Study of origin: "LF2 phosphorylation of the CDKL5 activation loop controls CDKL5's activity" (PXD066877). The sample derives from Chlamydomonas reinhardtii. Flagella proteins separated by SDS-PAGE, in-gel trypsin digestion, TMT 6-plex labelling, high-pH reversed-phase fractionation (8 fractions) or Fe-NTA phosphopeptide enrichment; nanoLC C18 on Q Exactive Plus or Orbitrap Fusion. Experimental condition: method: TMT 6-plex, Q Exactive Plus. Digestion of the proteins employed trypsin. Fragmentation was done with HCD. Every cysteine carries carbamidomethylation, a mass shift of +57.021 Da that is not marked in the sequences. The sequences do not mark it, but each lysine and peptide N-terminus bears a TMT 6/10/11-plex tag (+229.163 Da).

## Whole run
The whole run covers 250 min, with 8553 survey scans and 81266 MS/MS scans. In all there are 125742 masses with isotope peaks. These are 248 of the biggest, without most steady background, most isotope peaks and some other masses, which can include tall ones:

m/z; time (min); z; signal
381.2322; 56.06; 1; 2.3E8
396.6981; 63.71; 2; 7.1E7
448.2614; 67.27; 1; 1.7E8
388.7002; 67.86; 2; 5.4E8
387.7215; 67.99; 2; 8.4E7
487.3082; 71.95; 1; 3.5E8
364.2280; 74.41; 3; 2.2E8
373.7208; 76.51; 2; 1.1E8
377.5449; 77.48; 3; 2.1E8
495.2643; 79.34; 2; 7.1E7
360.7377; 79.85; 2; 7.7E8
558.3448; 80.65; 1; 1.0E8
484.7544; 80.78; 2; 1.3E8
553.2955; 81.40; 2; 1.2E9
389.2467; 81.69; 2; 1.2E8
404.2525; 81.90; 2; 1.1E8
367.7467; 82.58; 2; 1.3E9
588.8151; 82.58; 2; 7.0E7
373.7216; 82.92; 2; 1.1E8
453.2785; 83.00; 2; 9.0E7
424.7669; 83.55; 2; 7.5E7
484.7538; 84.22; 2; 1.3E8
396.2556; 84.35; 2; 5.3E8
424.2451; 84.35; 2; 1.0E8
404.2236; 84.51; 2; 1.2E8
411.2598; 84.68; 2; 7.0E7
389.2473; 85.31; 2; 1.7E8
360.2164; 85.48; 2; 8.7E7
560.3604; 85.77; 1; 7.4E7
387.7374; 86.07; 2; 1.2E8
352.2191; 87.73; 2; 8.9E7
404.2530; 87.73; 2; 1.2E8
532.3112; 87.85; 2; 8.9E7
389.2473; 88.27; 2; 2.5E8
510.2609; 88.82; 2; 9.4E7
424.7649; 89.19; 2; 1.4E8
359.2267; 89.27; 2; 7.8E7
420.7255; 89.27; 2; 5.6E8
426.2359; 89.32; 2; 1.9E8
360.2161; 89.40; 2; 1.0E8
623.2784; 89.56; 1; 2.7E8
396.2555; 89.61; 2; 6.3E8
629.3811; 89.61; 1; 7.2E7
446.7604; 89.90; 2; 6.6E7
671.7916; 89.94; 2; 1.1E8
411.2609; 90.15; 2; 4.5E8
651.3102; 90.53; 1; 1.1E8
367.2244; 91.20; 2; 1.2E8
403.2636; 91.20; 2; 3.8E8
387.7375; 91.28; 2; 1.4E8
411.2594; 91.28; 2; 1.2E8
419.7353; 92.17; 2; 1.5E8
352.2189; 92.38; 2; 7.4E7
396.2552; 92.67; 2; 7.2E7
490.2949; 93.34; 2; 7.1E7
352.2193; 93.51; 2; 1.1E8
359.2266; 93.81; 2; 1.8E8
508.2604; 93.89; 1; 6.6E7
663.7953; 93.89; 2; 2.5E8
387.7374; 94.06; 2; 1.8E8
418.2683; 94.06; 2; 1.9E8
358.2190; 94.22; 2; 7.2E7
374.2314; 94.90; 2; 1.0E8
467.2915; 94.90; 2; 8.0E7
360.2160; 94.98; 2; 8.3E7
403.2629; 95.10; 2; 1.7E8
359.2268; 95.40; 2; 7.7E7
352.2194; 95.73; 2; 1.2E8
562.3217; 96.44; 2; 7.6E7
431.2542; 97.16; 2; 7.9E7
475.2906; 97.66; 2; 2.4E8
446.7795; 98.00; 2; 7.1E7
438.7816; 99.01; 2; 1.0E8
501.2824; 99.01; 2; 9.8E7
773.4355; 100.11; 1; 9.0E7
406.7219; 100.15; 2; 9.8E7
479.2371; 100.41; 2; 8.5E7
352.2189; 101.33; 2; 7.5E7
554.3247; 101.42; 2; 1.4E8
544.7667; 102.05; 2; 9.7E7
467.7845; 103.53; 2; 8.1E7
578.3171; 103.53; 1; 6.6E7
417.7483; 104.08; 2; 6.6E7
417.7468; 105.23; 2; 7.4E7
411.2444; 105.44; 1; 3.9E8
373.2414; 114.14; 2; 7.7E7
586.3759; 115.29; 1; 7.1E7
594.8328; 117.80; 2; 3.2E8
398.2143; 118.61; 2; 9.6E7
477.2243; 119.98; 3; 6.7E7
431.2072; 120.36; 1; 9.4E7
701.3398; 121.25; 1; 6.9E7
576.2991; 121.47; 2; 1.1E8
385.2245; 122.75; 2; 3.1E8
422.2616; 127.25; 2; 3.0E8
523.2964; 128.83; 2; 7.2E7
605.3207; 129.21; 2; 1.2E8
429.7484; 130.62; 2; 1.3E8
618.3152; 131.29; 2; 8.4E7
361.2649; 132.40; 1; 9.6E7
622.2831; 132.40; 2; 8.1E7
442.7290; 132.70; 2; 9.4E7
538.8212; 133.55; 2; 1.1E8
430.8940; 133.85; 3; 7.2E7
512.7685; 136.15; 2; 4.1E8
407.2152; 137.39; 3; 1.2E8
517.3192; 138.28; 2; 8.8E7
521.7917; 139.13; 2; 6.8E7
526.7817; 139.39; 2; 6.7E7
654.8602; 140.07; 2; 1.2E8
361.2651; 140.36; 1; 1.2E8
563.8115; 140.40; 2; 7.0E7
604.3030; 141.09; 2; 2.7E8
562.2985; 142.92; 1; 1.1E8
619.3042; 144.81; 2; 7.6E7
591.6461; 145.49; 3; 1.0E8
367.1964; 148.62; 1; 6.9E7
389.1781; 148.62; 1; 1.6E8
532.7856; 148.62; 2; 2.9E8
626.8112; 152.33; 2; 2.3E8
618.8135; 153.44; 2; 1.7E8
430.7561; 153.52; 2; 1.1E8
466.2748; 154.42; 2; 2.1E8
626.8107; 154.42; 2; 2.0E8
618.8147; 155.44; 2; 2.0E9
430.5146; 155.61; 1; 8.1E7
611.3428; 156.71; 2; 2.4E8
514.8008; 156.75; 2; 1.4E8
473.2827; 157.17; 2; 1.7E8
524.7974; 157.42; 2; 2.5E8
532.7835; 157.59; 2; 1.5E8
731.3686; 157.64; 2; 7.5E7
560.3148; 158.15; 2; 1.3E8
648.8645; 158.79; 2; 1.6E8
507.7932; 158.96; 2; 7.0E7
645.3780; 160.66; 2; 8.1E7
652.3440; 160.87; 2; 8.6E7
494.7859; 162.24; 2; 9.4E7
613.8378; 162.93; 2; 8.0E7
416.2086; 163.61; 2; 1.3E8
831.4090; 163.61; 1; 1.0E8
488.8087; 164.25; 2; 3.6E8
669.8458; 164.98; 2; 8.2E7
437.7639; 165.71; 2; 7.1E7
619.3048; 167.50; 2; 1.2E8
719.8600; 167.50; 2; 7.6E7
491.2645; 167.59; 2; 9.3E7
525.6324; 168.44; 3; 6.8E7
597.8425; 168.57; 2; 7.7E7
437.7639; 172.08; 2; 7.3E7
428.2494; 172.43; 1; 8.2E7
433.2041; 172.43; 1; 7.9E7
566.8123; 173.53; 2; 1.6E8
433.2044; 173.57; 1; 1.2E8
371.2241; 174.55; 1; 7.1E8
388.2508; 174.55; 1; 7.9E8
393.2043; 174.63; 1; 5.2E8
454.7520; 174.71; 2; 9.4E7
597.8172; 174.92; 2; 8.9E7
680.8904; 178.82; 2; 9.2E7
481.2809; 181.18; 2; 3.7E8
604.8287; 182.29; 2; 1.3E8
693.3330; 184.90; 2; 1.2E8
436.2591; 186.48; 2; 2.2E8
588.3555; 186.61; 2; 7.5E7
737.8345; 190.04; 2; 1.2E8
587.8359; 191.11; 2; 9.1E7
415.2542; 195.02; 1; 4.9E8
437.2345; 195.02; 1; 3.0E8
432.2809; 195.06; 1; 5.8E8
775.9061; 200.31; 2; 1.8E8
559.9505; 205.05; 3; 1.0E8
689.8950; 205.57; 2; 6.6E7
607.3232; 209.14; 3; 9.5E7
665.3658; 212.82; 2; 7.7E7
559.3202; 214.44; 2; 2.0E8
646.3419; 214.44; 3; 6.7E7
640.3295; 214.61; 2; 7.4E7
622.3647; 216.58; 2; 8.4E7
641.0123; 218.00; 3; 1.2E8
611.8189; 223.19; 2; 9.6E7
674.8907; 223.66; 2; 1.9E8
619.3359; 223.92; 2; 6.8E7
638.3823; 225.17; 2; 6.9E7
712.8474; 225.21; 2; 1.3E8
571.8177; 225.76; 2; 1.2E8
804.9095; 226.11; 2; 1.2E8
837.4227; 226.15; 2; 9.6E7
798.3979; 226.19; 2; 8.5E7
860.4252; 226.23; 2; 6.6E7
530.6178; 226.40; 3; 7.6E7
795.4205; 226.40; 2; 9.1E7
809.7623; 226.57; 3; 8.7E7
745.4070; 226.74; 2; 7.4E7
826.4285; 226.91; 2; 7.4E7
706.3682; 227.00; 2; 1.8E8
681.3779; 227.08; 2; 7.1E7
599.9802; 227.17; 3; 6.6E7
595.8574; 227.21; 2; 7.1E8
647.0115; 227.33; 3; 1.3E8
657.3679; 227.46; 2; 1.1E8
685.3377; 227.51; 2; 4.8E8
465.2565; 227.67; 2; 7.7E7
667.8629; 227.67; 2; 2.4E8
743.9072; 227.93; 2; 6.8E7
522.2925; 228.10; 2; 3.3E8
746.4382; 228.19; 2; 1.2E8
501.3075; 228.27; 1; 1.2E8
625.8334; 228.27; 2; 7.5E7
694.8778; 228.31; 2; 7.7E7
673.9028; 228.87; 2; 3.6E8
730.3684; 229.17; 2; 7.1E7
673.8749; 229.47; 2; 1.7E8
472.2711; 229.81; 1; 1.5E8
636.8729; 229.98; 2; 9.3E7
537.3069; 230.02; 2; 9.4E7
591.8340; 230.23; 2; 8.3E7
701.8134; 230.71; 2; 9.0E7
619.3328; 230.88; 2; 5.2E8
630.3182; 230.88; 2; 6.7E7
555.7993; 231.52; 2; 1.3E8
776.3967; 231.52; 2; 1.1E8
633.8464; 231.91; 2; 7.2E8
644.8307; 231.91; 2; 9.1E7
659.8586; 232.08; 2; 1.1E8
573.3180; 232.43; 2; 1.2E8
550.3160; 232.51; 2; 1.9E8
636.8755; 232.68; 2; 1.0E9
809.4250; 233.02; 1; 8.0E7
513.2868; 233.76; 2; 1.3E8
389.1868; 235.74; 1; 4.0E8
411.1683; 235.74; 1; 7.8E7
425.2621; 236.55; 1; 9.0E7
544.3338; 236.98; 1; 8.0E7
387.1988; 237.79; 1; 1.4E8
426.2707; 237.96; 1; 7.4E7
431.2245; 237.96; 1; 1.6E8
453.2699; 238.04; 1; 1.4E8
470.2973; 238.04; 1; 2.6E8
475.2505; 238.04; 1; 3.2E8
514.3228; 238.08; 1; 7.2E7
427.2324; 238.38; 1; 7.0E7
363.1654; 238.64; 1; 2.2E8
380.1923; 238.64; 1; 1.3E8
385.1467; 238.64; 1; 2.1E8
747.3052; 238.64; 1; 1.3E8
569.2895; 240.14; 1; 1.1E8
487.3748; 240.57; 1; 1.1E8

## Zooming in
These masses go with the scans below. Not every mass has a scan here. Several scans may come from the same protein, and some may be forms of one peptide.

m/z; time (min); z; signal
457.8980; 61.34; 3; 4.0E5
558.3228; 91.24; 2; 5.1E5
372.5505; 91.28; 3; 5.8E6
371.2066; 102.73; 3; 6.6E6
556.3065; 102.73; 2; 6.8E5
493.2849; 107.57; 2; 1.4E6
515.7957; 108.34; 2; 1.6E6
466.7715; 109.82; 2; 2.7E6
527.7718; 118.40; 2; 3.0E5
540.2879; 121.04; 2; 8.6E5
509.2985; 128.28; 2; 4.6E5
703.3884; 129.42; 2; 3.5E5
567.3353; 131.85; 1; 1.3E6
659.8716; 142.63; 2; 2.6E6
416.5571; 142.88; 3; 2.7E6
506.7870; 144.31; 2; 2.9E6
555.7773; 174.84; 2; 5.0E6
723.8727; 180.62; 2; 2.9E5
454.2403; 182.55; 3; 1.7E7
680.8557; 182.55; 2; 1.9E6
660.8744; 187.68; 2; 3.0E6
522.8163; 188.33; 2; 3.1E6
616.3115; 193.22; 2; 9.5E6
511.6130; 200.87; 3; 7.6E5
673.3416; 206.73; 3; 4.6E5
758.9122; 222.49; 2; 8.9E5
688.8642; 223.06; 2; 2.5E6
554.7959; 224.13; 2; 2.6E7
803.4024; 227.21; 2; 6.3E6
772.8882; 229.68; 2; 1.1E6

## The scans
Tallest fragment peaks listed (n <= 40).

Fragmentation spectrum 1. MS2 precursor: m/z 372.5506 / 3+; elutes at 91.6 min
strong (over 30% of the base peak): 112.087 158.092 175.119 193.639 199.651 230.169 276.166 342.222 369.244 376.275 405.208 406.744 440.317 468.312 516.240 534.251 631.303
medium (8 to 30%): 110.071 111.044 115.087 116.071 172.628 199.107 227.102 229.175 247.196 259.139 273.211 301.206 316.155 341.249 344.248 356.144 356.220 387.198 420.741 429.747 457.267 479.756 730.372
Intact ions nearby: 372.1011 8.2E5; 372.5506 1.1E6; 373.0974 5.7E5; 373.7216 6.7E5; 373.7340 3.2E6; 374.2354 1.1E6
Best hit: RVPEETR
Certainty: 0.99
Source protein: Cyclic nucleotide-binding domain-containing protein (CHLRE_16g674550v5, A0A2K3CVH6)
Peaks accounted for: immonium R-NH3 at 112.09 | y1-NH3 at 158.09 | y1 at 175.12 | b1++ at 193.64 | internal PE-CO at 199.11 | internal PE at 227.10 | intact tag at 230.17 | y2-NH3 at 259.14 | y2 at 276.17 | y5++ at 316.16 | internal PEE at 356.14 | b4++ at 356.22 | y3-H2O at 387.20 | y3 at 405.21 | b5++ at 420.74 | b2-NH3 at 468.31 | y4-H2O at 516.24 | y4 at 534.25 | y5 at 631.30 | y6 at 730.37

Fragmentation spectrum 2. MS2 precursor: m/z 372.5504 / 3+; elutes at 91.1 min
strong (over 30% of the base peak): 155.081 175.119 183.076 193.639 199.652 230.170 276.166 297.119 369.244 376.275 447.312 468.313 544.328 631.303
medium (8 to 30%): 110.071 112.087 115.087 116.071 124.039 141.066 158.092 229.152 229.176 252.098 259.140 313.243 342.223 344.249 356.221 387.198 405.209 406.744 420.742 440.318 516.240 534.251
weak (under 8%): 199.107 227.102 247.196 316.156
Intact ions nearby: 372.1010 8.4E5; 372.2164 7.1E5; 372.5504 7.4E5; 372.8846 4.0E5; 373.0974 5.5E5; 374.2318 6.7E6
Same precursor as scan 1. Shared peaks include that scan's b4++, b5++, y1, y2, y3, y4, y5 and y5++.
Best hit: RVPEETR
Certainty: 0.99
Source protein: Cyclic nucleotide-binding domain-containing protein (CHLRE_16g674550v5, A0A2K3CVH6)
Peaks accounted for: immonium R-NH3 at 112.09 | y1-NH3 at 158.09 | y1 at 175.12 | b1++ at 193.64 | intact tag at 230.17 | y2-NH3 at 259.14 | y2 at 276.17 | y5++ at 316.16 | b4++ at 356.22 | y3-H2O at 387.20 | y3 at 405.21 | b5++ at 420.74 | b2-NH3 at 468.31 | y4-H2O at 516.24 | y4 at 534.25 | y5 at 631.30

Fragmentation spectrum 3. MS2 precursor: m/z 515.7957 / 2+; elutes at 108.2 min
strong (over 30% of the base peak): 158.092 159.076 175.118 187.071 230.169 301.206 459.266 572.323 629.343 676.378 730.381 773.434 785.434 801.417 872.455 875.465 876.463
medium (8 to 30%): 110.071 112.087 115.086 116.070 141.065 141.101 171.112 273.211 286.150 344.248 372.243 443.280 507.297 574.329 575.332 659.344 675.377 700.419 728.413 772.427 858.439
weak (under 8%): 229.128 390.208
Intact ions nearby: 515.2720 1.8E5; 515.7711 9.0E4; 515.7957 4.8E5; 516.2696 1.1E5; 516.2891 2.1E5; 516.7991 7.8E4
Best hit: AAAEGVGAR
Certainty: 0.99
Source protein: Uncharacterized protein (CHLRE_02g100950v5, A0A2K3E2A8)
Peaks accounted for: immonium R-NH3 at 112.09 | y1-NH3 at 158.09 | internal EG-CO at 159.08 | y1 at 175.12 | internal EG at 187.07 | y2-NH3 at 229.13 | intact tag at 230.17 | a1 at 273.21 | y3-NH3 at 286.15 | b1 at 301.21 | a2 at 344.25 | b2 at 372.24 | b3 at 443.28 | y5 at 459.27 | b4 at 572.32 | b5 at 629.34 | y7 at 659.34 | a6 at 700.42 | b6 at 728.41 | y8 at 730.38 | b7 at 785.43

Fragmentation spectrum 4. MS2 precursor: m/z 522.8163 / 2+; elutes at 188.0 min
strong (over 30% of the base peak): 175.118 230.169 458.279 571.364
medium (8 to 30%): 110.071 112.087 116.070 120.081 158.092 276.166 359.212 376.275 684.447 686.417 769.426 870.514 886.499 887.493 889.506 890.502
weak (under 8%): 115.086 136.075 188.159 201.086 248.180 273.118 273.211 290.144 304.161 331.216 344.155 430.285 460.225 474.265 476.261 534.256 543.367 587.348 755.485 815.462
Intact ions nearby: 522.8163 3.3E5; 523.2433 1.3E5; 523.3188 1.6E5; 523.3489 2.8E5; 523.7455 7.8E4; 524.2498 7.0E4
Best hit: EVIIADR
Certainty: 0.98
Source protein: diphthine methyl ester synthase (CHLRE_05g233300v5, A0A2K3DRT9)
Peaks accounted for: immonium R-NH3 at 112.09 | y1-NH3 at 158.09 | y1 at 175.12 | intact tag at 230.17 | y2-NH3 at 273.12 | y2 at 290.14 | a1 at 331.22 | y3-NH3 at 344.16 | b1 at 359.21 | a2 at 430.29 | b2 at 458.28 | y4 at 474.27 | a3 at 543.37 | b3 at 571.36 | y5 at 587.35 | b4 at 684.45 | y6 at 686.42 | b5 at 755.49 | b6 at 870.51

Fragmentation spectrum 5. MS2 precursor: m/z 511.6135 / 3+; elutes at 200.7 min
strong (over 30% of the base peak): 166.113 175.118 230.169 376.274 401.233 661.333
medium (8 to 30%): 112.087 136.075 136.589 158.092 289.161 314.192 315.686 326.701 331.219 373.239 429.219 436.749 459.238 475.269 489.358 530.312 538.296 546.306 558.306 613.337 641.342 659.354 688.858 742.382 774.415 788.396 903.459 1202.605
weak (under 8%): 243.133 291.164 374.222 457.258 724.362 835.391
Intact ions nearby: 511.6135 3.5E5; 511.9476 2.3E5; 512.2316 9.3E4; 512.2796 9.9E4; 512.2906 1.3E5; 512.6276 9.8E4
Best hit: SGTADLEALDRR
Certainty: 0.99
Source protein: Cyclic nucleotide-binding domain-containing protein (CHLRE_16g674550v5, A0A2K3CVH6)
Peaks accounted for: immonium R-NH3 at 112.09 | y1-NH3 at 158.09 | y2++ at 166.11 | y1 at 175.12 | intact tag at 230.17 | internal LE at 243.13 | y2-NH3 at 314.19 | y5++ at 315.69 | y2 at 331.22 | b2 at 374.22 | y3-NH3 at 429.22 | y7++ at 436.75 | b3-H2O at 457.26 | b3 at 475.27 | b4 at 546.31 | y5-NH3 at 613.34 | b5 at 661.33 | y6-NH3 at 742.38 | b6 at 774.42 | b7 at 903.46 | b10 at 1202.61

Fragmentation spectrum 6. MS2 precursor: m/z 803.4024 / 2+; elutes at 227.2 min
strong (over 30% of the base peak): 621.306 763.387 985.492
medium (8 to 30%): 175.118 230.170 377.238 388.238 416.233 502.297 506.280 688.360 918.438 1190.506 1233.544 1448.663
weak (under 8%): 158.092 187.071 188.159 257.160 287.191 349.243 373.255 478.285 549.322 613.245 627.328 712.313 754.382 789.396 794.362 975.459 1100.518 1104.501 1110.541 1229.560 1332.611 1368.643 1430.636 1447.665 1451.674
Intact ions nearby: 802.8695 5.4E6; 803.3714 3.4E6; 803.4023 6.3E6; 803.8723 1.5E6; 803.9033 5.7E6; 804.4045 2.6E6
Best hit: FEDPAEGEEVVR
Certainty: 0.99
Source protein: H(+)-transporting two-sector ATPase (CHLRE_10g461050v5, A8I164)
Peaks accounted for: y1-NH3 at 158.09 | y1 at 175.12 | internal EG at 187.07 | intact tag at 230.17 | y2-NH3 at 257.16 | a1 at 349.24 | y3 at 373.26 | b1 at 377.24 | a2 at 478.29 | y4 at 502.30 | b2 at 506.28 | internal PAEGEE at 613.25 | b3 at 621.31 | y6 at 688.36 | b5 at 789.40 | b6 at 918.44 | b7 at 975.46 | y9 at 985.49 | y10 at 1100.52 | b8 at 1104.50 | y11 at 1229.56 | b9 at 1233.54 | b10 at 1332.61

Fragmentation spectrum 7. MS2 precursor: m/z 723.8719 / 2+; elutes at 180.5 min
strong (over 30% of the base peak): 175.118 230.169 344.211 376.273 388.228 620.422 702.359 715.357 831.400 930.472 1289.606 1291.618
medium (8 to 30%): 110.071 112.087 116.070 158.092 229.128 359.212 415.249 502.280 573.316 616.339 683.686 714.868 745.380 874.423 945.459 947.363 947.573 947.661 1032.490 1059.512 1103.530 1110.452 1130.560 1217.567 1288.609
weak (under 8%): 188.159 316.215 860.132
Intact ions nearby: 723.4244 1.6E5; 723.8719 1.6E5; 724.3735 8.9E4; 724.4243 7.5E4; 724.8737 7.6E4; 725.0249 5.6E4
Best hit: NASAEEVEAAAR
Certainty: 0.99
Source protein: Uncharacterized protein (CHLRE_17g725150v5, A0A2K3CQJ6)
Peaks accounted for: immonium R-NH3 at 112.09 | y1-NH3 at 158.09 | y1 at 175.12 | y2-NH3 at 229.13 | intact tag at 230.17 | a1 at 316.22 | b1 at 344.21 | y4 at 388.23 | b2 at 415.25 | b3 at 502.28 | b4 at 573.32 | y6 at 616.34 | b5 at 702.36 | parent-H2O++ at 714.87 | parent-NH3++ at 715.36 | y7 at 745.38 | b6 at 831.40 | y8 at 874.42 | b7 at 930.47 | y9 at 945.46 | y10 at 1032.49 | b8 at 1059.51 | y11 at 1103.53

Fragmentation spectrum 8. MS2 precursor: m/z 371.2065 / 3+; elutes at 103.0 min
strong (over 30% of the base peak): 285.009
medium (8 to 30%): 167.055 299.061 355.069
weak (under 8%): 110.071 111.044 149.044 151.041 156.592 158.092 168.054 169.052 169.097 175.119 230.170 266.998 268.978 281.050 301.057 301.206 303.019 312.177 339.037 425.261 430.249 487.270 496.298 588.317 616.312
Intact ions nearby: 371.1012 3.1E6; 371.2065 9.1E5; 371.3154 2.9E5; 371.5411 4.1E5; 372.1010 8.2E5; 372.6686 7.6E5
Best hit: AEGEALHR
Certainty: 0.90
Source protein: Uncharacterized protein (CHLRE_04g225200v5, A0A2K3DUK2)
Peaks accounted for: immonium H at 110.07 | y2++ at 156.59 | y1-NH3 at 158.09 | y1 at 175.12 | intact tag at 230.17 | b1 at 301.21 | y2 at 312.18 | y3 at 425.26 | b2 at 430.25 | b3 at 487.27 | y4 at 496.30 | a4 at 588.32 | b4 at 616.31

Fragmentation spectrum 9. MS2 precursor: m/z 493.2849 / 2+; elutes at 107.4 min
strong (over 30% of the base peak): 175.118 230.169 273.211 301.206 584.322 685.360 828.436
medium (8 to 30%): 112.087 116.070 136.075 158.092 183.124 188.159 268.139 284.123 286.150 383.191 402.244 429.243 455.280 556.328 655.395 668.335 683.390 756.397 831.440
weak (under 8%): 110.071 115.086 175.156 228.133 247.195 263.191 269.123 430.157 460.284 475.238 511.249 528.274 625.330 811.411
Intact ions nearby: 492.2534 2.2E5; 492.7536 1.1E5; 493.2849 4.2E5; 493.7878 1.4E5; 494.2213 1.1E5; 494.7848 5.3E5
Best hit: APGEVQR
Certainty: 0.70
Source protein: Phosphodiesterase (CHLRE_02g143400v5, A0A2K3E402), if the peptide is right
Peaks accounted for: immonium R-NH3 at 112.09 | y1-NH3 at 158.09 | y1 at 175.12 | internal VQ at 228.13 | intact tag at 230.17 | a1 at 273.21 | internal PGE at 284.12 | y2-NH3 at 286.15 | b1 at 301.21 | internal PGEV at 383.19 | y3 at 402.24 | b3 at 455.28 | internal PGEVQ at 511.25 | a4 at 556.33 | b4 at 584.32 | a5 at 655.40 | y6-NH3 at 668.34 | b5 at 683.39 | y6 at 685.36

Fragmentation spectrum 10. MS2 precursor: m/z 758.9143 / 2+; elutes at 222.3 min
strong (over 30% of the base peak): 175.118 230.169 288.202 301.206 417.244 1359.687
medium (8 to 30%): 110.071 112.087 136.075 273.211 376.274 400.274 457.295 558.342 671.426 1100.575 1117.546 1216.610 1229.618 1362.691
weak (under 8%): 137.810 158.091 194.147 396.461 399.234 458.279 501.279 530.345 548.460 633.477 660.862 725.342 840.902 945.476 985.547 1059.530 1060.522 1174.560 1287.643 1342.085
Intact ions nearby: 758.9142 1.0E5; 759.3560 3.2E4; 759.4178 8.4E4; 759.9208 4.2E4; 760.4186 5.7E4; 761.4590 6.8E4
Best hit: AVGTLGQEDELR
Certainty: 0.98
Source protein: Cyclic nucleotide-binding domain-containing protein (CHLRE_16g674550v5, A0A2K3CVH6)
Peaks accounted for: immonium R-NH3 at 112.09 | y1-NH3 at 158.09 | y1 at 175.12 | intact tag at 230.17 | a1 at 273.21 | y2 at 288.20 | b1 at 301.21 | y3-H2O at 399.23 | b2 at 400.27 | y3 at 417.24 | b3 at 457.30 | a4 at 530.35 | b4 at 558.34 | b5 at 671.43 | b8 at 985.55 | y9 at 1060.52 | b9 at 1100.58 | y10 at 1117.55 | y11 at 1216.61 | b10 at 1229.62

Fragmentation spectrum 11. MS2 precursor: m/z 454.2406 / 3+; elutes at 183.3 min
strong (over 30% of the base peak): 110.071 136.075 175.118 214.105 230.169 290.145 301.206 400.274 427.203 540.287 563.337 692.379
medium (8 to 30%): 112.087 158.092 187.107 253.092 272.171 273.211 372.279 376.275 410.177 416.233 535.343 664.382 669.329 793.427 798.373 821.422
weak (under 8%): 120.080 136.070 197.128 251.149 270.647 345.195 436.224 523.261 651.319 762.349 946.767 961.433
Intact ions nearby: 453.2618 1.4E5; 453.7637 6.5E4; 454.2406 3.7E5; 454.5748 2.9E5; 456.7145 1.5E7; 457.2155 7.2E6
Best hit: AVYEELHDR
Certainty: 0.99
Source protein: H(+)-transporting two-sector ATPase (CHLRE_10g461050v5, A8I164)
Peaks accounted for: immonium H at 110.07 | immonium R-NH3 at 112.09 | immonium Y at 136.08 | y1-NH3 at 158.09 | y1 at 175.12 | y3++ at 214.11 | intact tag at 230.17 | internal LH at 251.15 | internal HD at 253.09 | y4++ at 270.65 | a1 at 273.21 | y2 at 290.15 | b1 at 301.21 | a2 at 372.28 | b2 at 400.27 | y3-NH3 at 410.18 | y3 at 427.20 | y4-NH3 at 523.26 | a3 at 535.34 | y4 at 540.29 | b3 at 563.34 | y5-H2O at 651.32 | a4 at 664.38 | y5 at 669.33 | b4 at 692.38 | a5 at 793.43 | y6 at 798.37 | b5 at 821.42 | y7 at 961.43

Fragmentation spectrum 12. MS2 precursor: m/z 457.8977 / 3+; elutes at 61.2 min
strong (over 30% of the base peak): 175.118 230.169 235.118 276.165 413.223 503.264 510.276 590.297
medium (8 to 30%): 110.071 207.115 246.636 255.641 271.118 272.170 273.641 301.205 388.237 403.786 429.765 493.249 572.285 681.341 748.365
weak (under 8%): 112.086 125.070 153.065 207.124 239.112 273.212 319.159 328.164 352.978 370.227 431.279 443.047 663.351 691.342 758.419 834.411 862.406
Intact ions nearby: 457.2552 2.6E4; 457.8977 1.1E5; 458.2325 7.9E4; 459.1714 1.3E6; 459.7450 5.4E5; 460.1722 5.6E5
Best hit: ASDSTGNPHTR
Certainty: 0.99
Source protein: Uncharacterized protein (CHLRE_17g714400v5, A0A2K3CPV3)
Peaks accounted for: immonium H at 110.07 | immonium R-NH3 at 112.09 | y1 at 175.12 | y3++ at 207.12 | internal PH-CO at 207.12 | intact tag at 230.17 | internal PH at 235.12 | internal HT at 239.11 | y4-H2O++ at 246.64 | y4++ at 255.64 | a1 at 273.21 | y2 at 276.17 | b1 at 301.21 | b2-H2O at 370.23 | b2 at 388.24 | y3 at 413.22 | y4-NH3 at 493.25 | b3 at 503.26 | y4 at 510.28 | b4-H2O at 572.29 | b4 at 590.30 | a5 at 663.35 | y6 at 681.34 | b5 at 691.34 | b6 at 748.37 | a7 at 834.41 | b7 at 862.41

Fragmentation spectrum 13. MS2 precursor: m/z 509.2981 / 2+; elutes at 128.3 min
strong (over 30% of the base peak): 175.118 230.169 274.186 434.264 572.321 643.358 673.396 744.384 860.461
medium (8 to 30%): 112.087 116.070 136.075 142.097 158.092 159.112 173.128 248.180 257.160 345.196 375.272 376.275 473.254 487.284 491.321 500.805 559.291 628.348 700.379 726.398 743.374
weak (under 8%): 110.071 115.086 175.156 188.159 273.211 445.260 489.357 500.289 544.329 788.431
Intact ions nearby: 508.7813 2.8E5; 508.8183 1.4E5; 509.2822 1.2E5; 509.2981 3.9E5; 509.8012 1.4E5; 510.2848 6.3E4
Best hit: DGAVATVR
Certainty: 0.99
Source protein: Phosphodiesterase (CHLRE_02g143400v5, A0A2K3E402)
Peaks accounted for: immonium R-NH3 at 112.09 | y1-NH3 at 158.09 | y1 at 175.12 | intact tag at 230.17 | y2-NH3 at 257.16 | y2 at 274.19 | b1 at 345.20 | a3 at 445.26 | b3 at 473.25 | parent-H2O++ at 500.29 | a4 at 544.33 | b4 at 572.32 | b5 at 643.36 | y7 at 673.40 | b6-H2O at 726.40

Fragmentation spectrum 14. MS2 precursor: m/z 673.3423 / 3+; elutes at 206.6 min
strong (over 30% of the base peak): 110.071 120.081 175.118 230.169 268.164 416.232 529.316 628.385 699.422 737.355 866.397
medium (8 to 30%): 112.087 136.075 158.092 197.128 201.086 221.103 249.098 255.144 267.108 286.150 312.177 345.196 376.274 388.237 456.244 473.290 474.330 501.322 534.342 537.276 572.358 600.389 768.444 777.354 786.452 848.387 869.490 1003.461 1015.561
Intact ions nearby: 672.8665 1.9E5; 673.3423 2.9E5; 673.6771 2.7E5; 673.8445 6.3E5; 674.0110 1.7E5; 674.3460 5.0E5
Best hit: DALVASTQHEAEYAQR
Certainty: 0.99
Source protein: Uncharacterized protein (CHLRE_04g225200v5, A0A2K3DUK2)
Peaks accounted for: immonium H at 110.07 | immonium R-NH3 at 112.09 | immonium Y at 136.08 | y1-NH3 at 158.09 | y1 at 175.12 | internal EA at 201.09 | intact tag at 230.17 | internal HE-H2O at 249.10 | internal HE at 267.11 | y2-NH3 at 286.15 | b1 at 345.20 | a2 at 388.24 | b2 at 416.23 | a3 at 501.32 | b3 at 529.32 | y4 at 537.28 | a4 at 600.39 | b4 at 628.39 | b5 at 699.42 | y6 at 737.36 | b6-H2O at 768.44 | b6 at 786.45 | y7-H2O at 848.39 | y7 at 866.40 | b7-H2O at 869.49 | y8 at 1003.46 | b8 at 1015.56

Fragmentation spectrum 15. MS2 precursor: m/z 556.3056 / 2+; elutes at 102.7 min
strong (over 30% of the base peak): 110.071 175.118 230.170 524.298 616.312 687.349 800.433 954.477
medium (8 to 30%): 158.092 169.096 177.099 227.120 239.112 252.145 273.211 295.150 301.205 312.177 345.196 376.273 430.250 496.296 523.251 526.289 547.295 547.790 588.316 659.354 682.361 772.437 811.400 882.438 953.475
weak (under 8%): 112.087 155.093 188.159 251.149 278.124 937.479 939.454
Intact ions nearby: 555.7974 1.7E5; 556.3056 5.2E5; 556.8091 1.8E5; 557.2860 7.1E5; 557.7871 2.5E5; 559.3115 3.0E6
The same neutral mass as scan 8, at another charge and at about the same time. Shared peaks include scan 8's b1, b2, b4, y1, y2 and y4.
Best hit: AEGEALHR
Certainty: 0.99
Source protein: Uncharacterized protein (CHLRE_04g225200v5, A0A2K3DUK2)
Peaks accounted for: immonium H at 110.07 | immonium R-NH3 at 112.09 | y1-NH3 at 158.09 | y1 at 175.12 | intact tag at 230.17 | internal LH at 251.15 | a1 at 273.21 | y2-NH3 at 295.15 | b1 at 301.21 | y2 at 312.18 | b2 at 430.25 | y4 at 496.30 | parent-H2O++ at 547.30 | parent-NH3++ at 547.79 | a4 at 588.32 | b4 at 616.31 | a5 at 659.35 | y6 at 682.36 | b5 at 687.35 | a6 at 772.44 | b6 at 800.43 | y7 at 811.40

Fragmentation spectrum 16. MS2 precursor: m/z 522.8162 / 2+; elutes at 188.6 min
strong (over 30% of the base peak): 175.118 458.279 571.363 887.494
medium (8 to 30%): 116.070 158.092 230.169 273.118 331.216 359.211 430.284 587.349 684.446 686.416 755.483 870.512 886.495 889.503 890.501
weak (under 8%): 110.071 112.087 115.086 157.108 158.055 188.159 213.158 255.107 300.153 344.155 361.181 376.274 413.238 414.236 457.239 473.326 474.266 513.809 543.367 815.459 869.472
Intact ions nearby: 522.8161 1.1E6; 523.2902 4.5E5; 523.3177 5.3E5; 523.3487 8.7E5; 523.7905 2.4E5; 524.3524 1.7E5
The same precursor as scan 4. The peaks in common include that scan's b3, b4, b5, b6, y1, y4, y5 and y6.
Best hit: EVIIADR
Certainty: 0.99
Source protein: diphthine methyl ester synthase (CHLRE_05g233300v5, A0A2K3DRT9)
Peaks accounted for: immonium R-NH3 at 112.09 | y1-H2O at 157.11 | y1-NH3 at 158.09 | y1 at 175.12 | internal VI at 213.16 | intact tag at 230.17 | y2-NH3 at 273.12 | internal IAD at 300.15 | a1 at 331.22 | y3-NH3 at 344.16 | b1 at 359.21 | y3 at 361.18 | internal IIAD at 413.24 | a2 at 430.28 | y4-NH3 at 457.24 | b2 at 458.28 | y4 at 474.27 | parent-H2O++ at 513.81 | a3 at 543.37 | b3 at 571.36 | y5 at 587.35 | b4 at 684.45 | y6 at 686.42 | b5 at 755.48 | b6 at 870.51

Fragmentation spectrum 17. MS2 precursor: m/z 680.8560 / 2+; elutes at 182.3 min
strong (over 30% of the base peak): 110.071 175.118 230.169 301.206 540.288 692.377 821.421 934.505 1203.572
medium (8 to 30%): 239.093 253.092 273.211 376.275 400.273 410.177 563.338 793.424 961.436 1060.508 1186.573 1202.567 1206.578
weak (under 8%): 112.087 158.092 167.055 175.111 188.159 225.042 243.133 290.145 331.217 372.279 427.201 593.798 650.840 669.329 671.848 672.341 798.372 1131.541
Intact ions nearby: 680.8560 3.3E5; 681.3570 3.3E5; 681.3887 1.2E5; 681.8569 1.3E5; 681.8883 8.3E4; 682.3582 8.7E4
Same neutral mass as scan 11, at another charge. The peaks in common include that scan's b5, y1, y2, y3, y4, y5, y6 and y7.
Best hit: AVYEELHDR
Certainty: 0.99
Source protein: H(+)-transporting two-sector ATPase (CHLRE_10g461050v5, A8I164)
Peaks accounted for: immonium H at 110.07 | immonium R-NH3 at 112.09 | y1-NH3 at 158.09 | y1 at 175.12 | intact tag at 230.17 | internal EL at 243.13 | internal HD at 253.09 | a1 at 273.21 | y2 at 290.15 | b1 at 301.21 | a2 at 372.28 | b2 at 400.27 | y3-NH3 at 410.18 | y3 at 427.20 | y4 at 540.29 | b3 at 563.34 | b8++ at 593.80 | y5 at 669.33 | parent-H2O++ at 671.85 | parent-NH3++ at 672.34 | b4 at 692.38 | a5 at 793.42 | y6 at 798.37 | b5 at 821.42 | b6 at 934.51 | y7 at 961.44 | y8 at 1060.51

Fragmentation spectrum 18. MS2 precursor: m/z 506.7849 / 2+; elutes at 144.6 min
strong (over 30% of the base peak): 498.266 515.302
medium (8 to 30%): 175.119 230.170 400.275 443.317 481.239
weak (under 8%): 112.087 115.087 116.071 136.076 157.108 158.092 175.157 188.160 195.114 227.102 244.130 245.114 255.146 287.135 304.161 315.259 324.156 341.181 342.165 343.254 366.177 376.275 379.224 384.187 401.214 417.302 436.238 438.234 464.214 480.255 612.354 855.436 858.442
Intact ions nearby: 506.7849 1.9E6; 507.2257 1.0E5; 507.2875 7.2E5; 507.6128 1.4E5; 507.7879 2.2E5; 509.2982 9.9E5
Best hit: IGDPPER
Certainty: 0.95
Source protein: Cyclic nucleotide-binding domain-containing protein (CHLRE_16g674550v5, A0A2K3CVH6)
Peaks accounted for: immonium R-NH3 at 112.09 | y1-H2O at 157.11 | y1-NH3 at 158.09 | y1 at 175.12 | internal PP at 195.11 | internal PE at 227.10 | intact tag at 230.17 | y2-NH3 at 287.14 | y2 at 304.16 | a1 at 315.26 | internal PPE at 324.16 | b1 at 343.25 | y3-NH3 at 384.19 | b2 at 400.28 | y3 at 401.21 | y4-H2O at 480.26 | y4-NH3 at 481.24 | y4 at 498.27 | b3 at 515.30 | b4 at 612.35

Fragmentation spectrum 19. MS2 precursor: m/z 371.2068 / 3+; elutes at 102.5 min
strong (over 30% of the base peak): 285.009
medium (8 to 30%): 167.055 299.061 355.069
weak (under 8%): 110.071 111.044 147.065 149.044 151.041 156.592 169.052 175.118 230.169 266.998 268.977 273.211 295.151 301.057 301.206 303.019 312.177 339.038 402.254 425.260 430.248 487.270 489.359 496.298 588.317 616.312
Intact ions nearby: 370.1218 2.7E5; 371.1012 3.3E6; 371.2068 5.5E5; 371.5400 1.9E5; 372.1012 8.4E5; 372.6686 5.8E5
The same precursor as scan 8. The peaks in common include scan 8's b2, b3, b4, y1, y2, y2++, y3 and y4.
Best hit: AEGEALHR
Certainty: 0.99
Source protein: Uncharacterized protein (CHLRE_04g225200v5, A0A2K3DUK2)
Peaks accounted for: immonium H at 110.07 | y2++ at 156.59 | y1 at 175.12 | intact tag at 230.17 | a1 at 273.21 | y2-NH3 at 295.15 | b1 at 301.21 | y2 at 312.18 | a2 at 402.25 | y3 at 425.26 | b2 at 430.25 | b3 at 487.27 | y4 at 496.30 | a4 at 588.32 | b4 at 616.31

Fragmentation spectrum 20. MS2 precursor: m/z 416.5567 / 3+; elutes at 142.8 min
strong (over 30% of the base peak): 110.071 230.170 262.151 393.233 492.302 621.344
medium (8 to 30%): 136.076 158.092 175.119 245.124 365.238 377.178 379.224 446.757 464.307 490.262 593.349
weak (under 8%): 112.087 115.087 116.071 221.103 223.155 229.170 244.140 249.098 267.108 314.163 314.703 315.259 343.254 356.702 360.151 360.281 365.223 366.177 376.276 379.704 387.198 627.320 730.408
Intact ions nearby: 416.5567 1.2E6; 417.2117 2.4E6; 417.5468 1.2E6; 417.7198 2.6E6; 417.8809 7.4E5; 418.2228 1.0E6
Best hit: YVEHIDSR
Certainty: 0.99
Source protein: Uncharacterized protein (CHLRE_04g225200v5, A0A2K3DUK2)
Peaks accounted for: immonium H at 110.07 | immonium R-NH3 at 112.09 | immonium Y at 136.08 | y1-NH3 at 158.09 | y1 at 175.12 | intact tag at 230.17 | y2-H2O at 244.14 | y2-NH3 at 245.12 | internal EH-H2O at 249.10 | y2 at 262.15 | internal EH at 267.11 | y5++ at 314.16 | y3-NH3 at 360.15 | a1 at 365.24 | internal VEH at 366.18 | y3 at 377.18 | b4++ at 379.70 | b1 at 393.23 | a2 at 464.31 | y4 at 490.26 | b2 at 492.30 | a3 at 593.35 | b3 at 621.34 | y5 at 627.32

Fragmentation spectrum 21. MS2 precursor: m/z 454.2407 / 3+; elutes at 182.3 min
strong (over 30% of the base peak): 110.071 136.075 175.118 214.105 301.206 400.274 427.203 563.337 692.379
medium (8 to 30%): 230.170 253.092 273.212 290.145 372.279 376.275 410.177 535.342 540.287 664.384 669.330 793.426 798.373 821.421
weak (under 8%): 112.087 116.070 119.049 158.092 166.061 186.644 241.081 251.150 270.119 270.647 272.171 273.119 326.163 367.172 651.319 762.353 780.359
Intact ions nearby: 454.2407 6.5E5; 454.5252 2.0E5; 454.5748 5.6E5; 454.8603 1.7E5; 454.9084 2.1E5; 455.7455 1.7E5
Same precursor as scan 11. Shared peaks include scan 11's y1, y2, y3, y3++, y4, y4++, y5 and y6.
Best hit: AVYEELHDR
Certainty: 0.99
Source protein: H(+)-transporting two-sector ATPase (CHLRE_10g461050v5, A8I164)
Peaks accounted for: immonium H at 110.07 | immonium R-NH3 at 112.09 | immonium Y at 136.08 | y1-NH3 at 158.09 | y1 at 175.12 | y3++ at 214.11 | intact tag at 230.17 | internal LH at 251.15 | internal HD at 253.09 | y4++ at 270.65 | y2-NH3 at 273.12 | a1 at 273.21 | y2 at 290.15 | b1 at 301.21 | y5-H2O++ at 326.16 | a2 at 372.28 | b2 at 400.27 | y3-NH3 at 410.18 | y3 at 427.20 | a3 at 535.34 | y4 at 540.29 | b3 at 563.34 | y5-H2O at 651.32 | a4 at 664.38 | y5 at 669.33 | b4 at 692.38 | y6-H2O at 780.36 | a5 at 793.43 | y6 at 798.37 | b5 at 821.42

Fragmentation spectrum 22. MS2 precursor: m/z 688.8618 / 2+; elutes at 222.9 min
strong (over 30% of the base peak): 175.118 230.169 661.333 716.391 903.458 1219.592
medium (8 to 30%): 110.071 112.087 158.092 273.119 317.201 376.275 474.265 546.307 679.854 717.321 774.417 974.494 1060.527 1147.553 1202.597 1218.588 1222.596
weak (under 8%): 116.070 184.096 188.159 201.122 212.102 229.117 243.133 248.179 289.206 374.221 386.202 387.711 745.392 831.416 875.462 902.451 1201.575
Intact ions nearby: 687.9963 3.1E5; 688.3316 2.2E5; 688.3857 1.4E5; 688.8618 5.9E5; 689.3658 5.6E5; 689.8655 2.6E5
Compared with scan 5, the neutral mass is about 156.11 Da lighter. The peaks in common include that scan's b2, b4, b5, b6, b7, b10 and y1.
Best hit: SGTADLEALDR
Certainty: 0.99
Source protein: Cyclic nucleotide-binding domain-containing protein (CHLRE_16g674550v5, A0A2K3CVH6)
Peaks accounted for: immonium R-NH3 at 112.09 | y1-NH3 at 158.09 | y1 at 175.12 | internal DL-CO at 201.12 | internal DL at 229.12 | intact tag at 230.17 | internal LE at 243.13 | y2-NH3 at 273.12 | a1 at 289.21 | b1 at 317.20 | b2 at 374.22 | y3-NH3 at 386.20 | y4 at 474.27 | b4 at 546.31 | b5 at 661.33 | parent-H2O++ at 679.85 | y6 at 716.39 | b6 at 774.42 | y7 at 831.42 | a7 at 875.46 | y8 at 902.45 | b7 at 903.46 | b8 at 974.49 | y10 at 1060.53 | b10 at 1202.60

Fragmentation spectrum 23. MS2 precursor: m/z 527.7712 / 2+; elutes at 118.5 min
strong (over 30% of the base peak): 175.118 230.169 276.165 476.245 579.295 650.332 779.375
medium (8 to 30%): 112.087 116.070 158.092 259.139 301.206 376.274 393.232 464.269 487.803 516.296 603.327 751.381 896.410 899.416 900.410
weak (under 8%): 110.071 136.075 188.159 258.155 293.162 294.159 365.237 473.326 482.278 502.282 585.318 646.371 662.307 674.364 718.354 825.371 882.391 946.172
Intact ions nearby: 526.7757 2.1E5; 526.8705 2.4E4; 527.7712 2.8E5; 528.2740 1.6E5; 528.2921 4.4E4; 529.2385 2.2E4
Best hit: YADAETR
Certainty: 0.99
Source protein: Uncharacterized protein (CHLRE_02g100950v5, A0A2K3E2A8)
Peaks accounted for: immonium R-NH3 at 112.09 | immonium Y at 136.08 | y1-NH3 at 158.09 | y1 at 175.12 | intact tag at 230.17 | y2-H2O at 258.16 | y2-NH3 at 259.14 | y2 at 276.17 | a1 at 365.24 | b1 at 393.23 | b2 at 464.27 | y4 at 476.25 | b3 at 579.30 | b4 at 650.33 | y6 at 662.31 | a5 at 751.38 | b5 at 779.38

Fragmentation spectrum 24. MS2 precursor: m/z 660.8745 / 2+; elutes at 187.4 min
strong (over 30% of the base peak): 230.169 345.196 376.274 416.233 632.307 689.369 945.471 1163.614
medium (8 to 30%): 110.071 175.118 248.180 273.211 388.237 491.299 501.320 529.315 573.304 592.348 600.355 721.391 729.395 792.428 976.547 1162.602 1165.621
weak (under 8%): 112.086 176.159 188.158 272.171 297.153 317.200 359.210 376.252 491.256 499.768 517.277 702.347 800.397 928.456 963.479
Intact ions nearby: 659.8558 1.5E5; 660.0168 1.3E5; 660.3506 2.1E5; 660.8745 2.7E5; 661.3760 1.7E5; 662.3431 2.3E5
Best hit: DALAETDK
Certainty: 0.99
Source protein: H(+)-transporting two-sector ATPase (CHLRE_10g461050v5, A8I164)
Peaks accounted for: intact tag at 230.17 | a1 at 317.20 | b1 at 345.20 | y1 at 376.27 | a2 at 388.24 | b2 at 416.23 | y2 at 491.30 | a3 at 501.32 | b3 at 529.32 | y3 at 592.35 | b4 at 600.36 | y4 at 721.39 | b5 at 729.40 | y5 at 792.43 | b7 at 945.47 | y7 at 976.55

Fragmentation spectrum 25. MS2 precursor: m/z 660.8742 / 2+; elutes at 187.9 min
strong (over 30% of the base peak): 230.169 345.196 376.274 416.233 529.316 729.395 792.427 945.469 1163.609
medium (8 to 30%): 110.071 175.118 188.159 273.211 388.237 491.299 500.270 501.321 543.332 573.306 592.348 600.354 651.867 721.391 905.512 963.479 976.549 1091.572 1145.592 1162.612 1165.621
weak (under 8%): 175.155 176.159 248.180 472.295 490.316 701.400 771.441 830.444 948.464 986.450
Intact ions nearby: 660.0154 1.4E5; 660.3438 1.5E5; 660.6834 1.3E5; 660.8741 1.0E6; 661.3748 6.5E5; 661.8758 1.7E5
Same precursor as scan 24. Shared peaks include that scan's b5, b7, y1, y2, y3, y4, y5 and y7.
Best hit: DALAETDK
Certainty: 0.99
Source protein: H(+)-transporting two-sector ATPase (CHLRE_10g461050v5, A8I164)
Peaks accounted for: intact tag at 230.17 | b1 at 345.20 | y1 at 376.27 | a2 at 388.24 | b2 at 416.23 | y2 at 491.30 | a3 at 501.32 | b3 at 529.32 | y3 at 592.35 | b4 at 600.35 | parent-H2O++ at 651.87 | a5 at 701.40 | y4 at 721.39 | b5 at 729.40 | y5 at 792.43 | b6 at 830.44 | y6 at 905.51 | b7 at 945.47 | y7 at 976.55

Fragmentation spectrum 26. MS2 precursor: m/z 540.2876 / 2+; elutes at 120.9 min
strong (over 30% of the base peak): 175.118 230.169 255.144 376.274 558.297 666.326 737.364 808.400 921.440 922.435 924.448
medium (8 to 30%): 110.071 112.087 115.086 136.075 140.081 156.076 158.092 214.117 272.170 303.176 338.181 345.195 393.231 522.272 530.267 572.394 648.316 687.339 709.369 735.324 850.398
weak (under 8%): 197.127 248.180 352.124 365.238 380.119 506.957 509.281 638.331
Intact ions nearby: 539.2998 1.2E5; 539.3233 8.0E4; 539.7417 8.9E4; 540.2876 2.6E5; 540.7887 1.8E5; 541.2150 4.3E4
Best hit: YEGSAAPR
Certainty: 0.99
Source protein: Uncharacterized protein (CHLRE_02g100950v5, A0A2K3E2A8)
Peaks accounted for: immonium R-NH3 at 112.09 | immonium Y at 136.08 | y1-NH3 at 158.09 | y1 at 175.12 | intact tag at 230.17 | y2-NH3 at 255.14 | y2 at 272.17 | a1 at 365.24 | b1 at 393.23 | b2 at 522.27 | y6 at 558.30 | a4 at 638.33 | b4-H2O at 648.32 | b4 at 666.33 | y7 at 687.34 | a5 at 709.37 | b5 at 737.36 | b6 at 808.40

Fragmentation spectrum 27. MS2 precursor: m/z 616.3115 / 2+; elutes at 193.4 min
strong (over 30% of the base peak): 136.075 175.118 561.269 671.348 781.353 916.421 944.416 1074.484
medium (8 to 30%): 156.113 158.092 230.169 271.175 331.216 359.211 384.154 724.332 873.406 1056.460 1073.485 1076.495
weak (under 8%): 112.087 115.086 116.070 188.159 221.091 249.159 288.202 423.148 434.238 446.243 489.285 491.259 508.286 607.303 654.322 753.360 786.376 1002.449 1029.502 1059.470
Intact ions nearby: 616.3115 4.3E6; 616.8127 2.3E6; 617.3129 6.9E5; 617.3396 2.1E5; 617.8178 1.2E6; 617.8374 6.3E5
Best hit: ESDYGYIR
Certainty: 0.99
Source protein: H(+)-transporting two-sector ATPase (CHLRE_10g461050v5, A8I164)
Peaks accounted for: immonium R-NH3 at 112.09 | immonium Y at 136.08 | y1-NH3 at 158.09 | y1 at 175.12 | internal YG at 221.09 | intact tag at 230.17 | y2-NH3 at 271.18 | y2 at 288.20 | a1 at 331.22 | b1 at 359.21 | internal YGY at 384.15 | internal SDYG at 423.15 | y3-NH3 at 434.24 | b2 at 446.24 | y4-NH3 at 491.26 | y4 at 508.29 | b3 at 561.27 | parent-H2O++ at 607.30 | y5-NH3 at 654.32 | y5 at 671.35 | b4 at 724.33 | a5 at 753.36 | b5 at 781.35 | y6 at 786.38 | y7 at 873.41 | a6 at 916.42 | b6 at 944.42

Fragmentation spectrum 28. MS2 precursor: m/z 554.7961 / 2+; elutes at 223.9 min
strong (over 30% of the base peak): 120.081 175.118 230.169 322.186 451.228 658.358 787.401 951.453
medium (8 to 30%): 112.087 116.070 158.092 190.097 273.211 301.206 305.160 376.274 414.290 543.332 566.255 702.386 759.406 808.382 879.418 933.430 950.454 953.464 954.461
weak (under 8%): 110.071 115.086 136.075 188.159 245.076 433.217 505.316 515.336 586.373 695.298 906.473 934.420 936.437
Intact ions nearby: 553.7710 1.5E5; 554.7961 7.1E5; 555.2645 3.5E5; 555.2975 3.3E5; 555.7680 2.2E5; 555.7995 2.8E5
Best hit: ALEDEFR
Certainty: 0.99
Source protein: H(+)-transporting two-sector ATPase (CHLRE_10g461050v5, A8I164)
Peaks accounted for: immonium R-NH3 at 112.09 | immonium F at 120.08 | y1-NH3 at 158.09 | y1 at 175.12 | intact tag at 230.17 | internal ED at 245.08 | a1 at 273.21 | b1 at 301.21 | y2-NH3 at 305.16 | y2 at 322.19 | b2 at 414.29 | y3-H2O at 433.22 | y3 at 451.23 | a3 at 515.34 | b3 at 543.33 | y4 at 566.26 | b4 at 658.36 | y5 at 695.30 | a5 at 759.41 | b5 at 787.40 | y6 at 808.38

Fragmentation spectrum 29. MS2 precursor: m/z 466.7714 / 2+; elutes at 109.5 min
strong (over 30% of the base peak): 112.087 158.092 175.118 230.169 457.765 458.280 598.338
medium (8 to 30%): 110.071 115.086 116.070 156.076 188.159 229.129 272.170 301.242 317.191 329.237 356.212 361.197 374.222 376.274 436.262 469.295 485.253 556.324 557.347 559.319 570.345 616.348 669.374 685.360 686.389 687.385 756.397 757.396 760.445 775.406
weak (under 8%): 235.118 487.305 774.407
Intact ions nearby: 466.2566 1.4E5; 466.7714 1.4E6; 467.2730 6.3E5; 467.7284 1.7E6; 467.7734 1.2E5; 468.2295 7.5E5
Best hit: DASLAAR
Certainty: 0.30
Source protein: Cyclic nucleotide-binding domain-containing protein (CHLRE_16g674550v5, A0A2K3CVH6), if the peptide is right
Peaks accounted for: immonium R-NH3 at 112.09 | y1-NH3 at 158.09 | y1 at 175.12 | y2-NH3 at 229.13 | intact tag at 230.17 | y3 at 317.19 | parent-H2O++ at 457.77 | b3-H2O at 485.25 | y6-H2O at 570.35 | b4-H2O at 598.34 | b4 at 616.35 | b5-H2O at 669.37 | b5 at 687.39

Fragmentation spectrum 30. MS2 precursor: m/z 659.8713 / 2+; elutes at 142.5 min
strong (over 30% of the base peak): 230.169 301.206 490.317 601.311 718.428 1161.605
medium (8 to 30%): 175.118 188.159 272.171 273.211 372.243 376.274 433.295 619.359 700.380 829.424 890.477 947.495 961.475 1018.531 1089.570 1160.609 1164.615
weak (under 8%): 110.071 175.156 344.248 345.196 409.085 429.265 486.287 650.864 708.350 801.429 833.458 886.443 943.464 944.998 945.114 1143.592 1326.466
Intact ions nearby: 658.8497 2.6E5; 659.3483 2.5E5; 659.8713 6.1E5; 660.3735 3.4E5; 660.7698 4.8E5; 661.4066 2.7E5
Best hit: AAGGDVEGGK
Certainty: 0.99
Source protein: Uncharacterized protein (CHLRE_17g725150v5, A0A2K3CQJ6)
Peaks accounted for: intact tag at 230.17 | a1 at 273.21 | b1 at 301.21 | a2 at 344.25 | b2 at 372.24 | y1 at 376.27 | b3 at 429.27 | y2 at 433.30 | b4 at 486.29 | y3 at 490.32 | b5 at 601.31 | y4 at 619.36 | parent-H2O++ at 650.86 | b6 at 700.38 | y5 at 718.43 | a7 at 801.43 | b7 at 829.42 | y6 at 833.46 | b8 at 886.44 | y7 at 890.48 | b9 at 943.46 | y8 at 947.50 | y9 at 1018.53

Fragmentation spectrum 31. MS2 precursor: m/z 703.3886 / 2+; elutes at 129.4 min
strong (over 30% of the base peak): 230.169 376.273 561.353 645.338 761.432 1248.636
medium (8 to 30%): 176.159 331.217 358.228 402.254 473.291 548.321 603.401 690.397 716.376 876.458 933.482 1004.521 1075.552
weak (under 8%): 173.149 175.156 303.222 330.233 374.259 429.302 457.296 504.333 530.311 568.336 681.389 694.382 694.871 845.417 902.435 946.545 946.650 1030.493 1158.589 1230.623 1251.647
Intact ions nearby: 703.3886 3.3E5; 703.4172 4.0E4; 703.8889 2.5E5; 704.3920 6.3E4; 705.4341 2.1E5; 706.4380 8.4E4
Best hit: TAAGN[+0.9840]AEGQK
Certainty: 0.99
Source protein: H(+)-transporting two-sector ATPase (CHLRE_10g461050v5, A8I164)
Peaks accounted for: intact tag at 230.17 | a1 at 303.22 | b1 at 331.22 | a2 at 374.26 | y1 at 376.27 | b2 at 402.25 | b3 at 473.29 | y2 at 504.33 | b4 at 530.31 | y3 at 561.35 | b5 at 645.34 | y4 at 690.40 | parent-H2O++ at 694.38 | parent-NH3++ at 694.87 | b6 at 716.38 | y5 at 761.43 | b7 at 845.42 | y6 at 876.46 | b8 at 902.44 | y7 at 933.48 | y8 at 1004.52 | b9 at 1030.49 | y9 at 1075.55

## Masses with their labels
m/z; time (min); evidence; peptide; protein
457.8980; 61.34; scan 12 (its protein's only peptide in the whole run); ASDSTGNPHTR; Uncharacterized protein (A0A2K3CPV3) (rests on one peptide)
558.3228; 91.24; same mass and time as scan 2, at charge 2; RVPEETR; Cyclic nucleotide-binding domain-containing protein (A0A2K3CVH6)
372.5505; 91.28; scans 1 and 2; RVPEETR; Cyclic nucleotide-binding domain-containing protein (A0A2K3CVH6)
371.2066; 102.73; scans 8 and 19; AEGEALHR; Uncharacterized protein (A0A2K3DUK2)
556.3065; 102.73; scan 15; AEGEALHR; Uncharacterized protein (A0A2K3DUK2)
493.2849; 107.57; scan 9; APGEVQR (uncertain); Phosphodiesterase (A0A2K3E402), if the peptide is right
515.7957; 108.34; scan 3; AAAEGVGAR; Uncharacterized protein (A0A2K3E2A8)
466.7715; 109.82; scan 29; DASLAAR (only a guess); Cyclic nucleotide-binding domain-containing protein (A0A2K3CVH6), if the peptide is right
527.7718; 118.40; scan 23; YADAETR; Uncharacterized protein (A0A2K3E2A8)
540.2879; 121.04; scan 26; YEGSAAPR; Uncharacterized protein (A0A2K3E2A8)
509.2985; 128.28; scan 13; DGAVATVR; Phosphodiesterase (A0A2K3E402)
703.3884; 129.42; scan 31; TAAGN[+0.9840]AEGQK; H(+)-transporting two-sector ATPase (A8I164)
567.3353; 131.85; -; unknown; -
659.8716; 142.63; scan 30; AAGGDVEGGK; Uncharacterized protein (A0A2K3CQJ6)
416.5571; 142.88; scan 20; YVEHIDSR; Uncharacterized protein (A0A2K3DUK2)
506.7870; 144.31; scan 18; IGDPPER; Cyclic nucleotide-binding domain-containing protein (A0A2K3CVH6)
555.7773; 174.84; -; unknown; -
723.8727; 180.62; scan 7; NASAEEVEAAAR; Uncharacterized protein (A0A2K3CQJ6)
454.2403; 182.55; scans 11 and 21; AVYEELHDR; H(+)-transporting two-sector ATPase (A8I164)
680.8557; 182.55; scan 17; AVYEELHDR; H(+)-transporting two-sector ATPase (A8I164)
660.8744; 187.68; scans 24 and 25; DALAETDK; H(+)-transporting two-sector ATPase (A8I164)
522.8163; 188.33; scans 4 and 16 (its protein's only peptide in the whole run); EVIIADR; diphthine methyl ester synthase (A0A2K3DRT9) (rests on one peptide)
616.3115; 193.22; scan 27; ESDYGYIR; H(+)-transporting two-sector ATPase (A8I164)
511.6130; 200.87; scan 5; SGTADLEALDRR; Cyclic nucleotide-binding domain-containing protein (A0A2K3CVH6)
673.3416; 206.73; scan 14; DALVASTQHEAEYAQR; Uncharacterized protein (A0A2K3DUK2)
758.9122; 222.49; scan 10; AVGTLGQEDELR; Cyclic nucleotide-binding domain-containing protein (A0A2K3CVH6)
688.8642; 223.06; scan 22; SGTADLEALDR; Cyclic nucleotide-binding domain-containing protein (A0A2K3CVH6)
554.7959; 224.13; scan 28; ALEDEFR; H(+)-transporting two-sector ATPase (A8I164)
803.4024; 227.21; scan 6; FEDPAEGEEVVR; H(+)-transporting two-sector ATPase (A8I164)
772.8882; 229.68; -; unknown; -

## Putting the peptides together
- Scans 1, 2, 5, 10, 18 and 22: 5 peptides of Cyclic nucleotide-binding domain-containing protein (CHLRE_16g674550v5, A0A2K3CVH6). These scans cover residues 365-371, 392-398, 528-539 and 599-610 of its 1141 residues. Scan 29 may belong here too.
- Scans 3, 23 and 26: 3 peptides of Uncharacterized protein (CHLRE_02g100950v5, A0A2K3E2A8). These scans cover residues 555-563, 2900-2907 and 4254-4260 of its 5750 residues.
- Scans 6, 11, 17, 21, 24, 25, 27, 28 and 31: 6 peptides of H(+)-transporting two-sector ATPase (CHLRE_10g461050v5, A8I164). These scans cover residues 9-16, 493-500, 552-561, 583-594, 599-607 and 610-616 of its 616 residues.
- Scans 7 and 30: 2 peptides of Uncharacterized protein (CHLRE_17g725150v5, A0A2K3CQJ6). These scans cover residues 400-409 and 538-549 of its 1432 residues.
- Scans 8, 14, 15, 19 and 20: 3 peptides of Uncharacterized protein (CHLRE_04g225200v5, A0A2K3DUK2). These scans cover residues 302-309, 501-516 and 1196-1203 of its 1268 residues.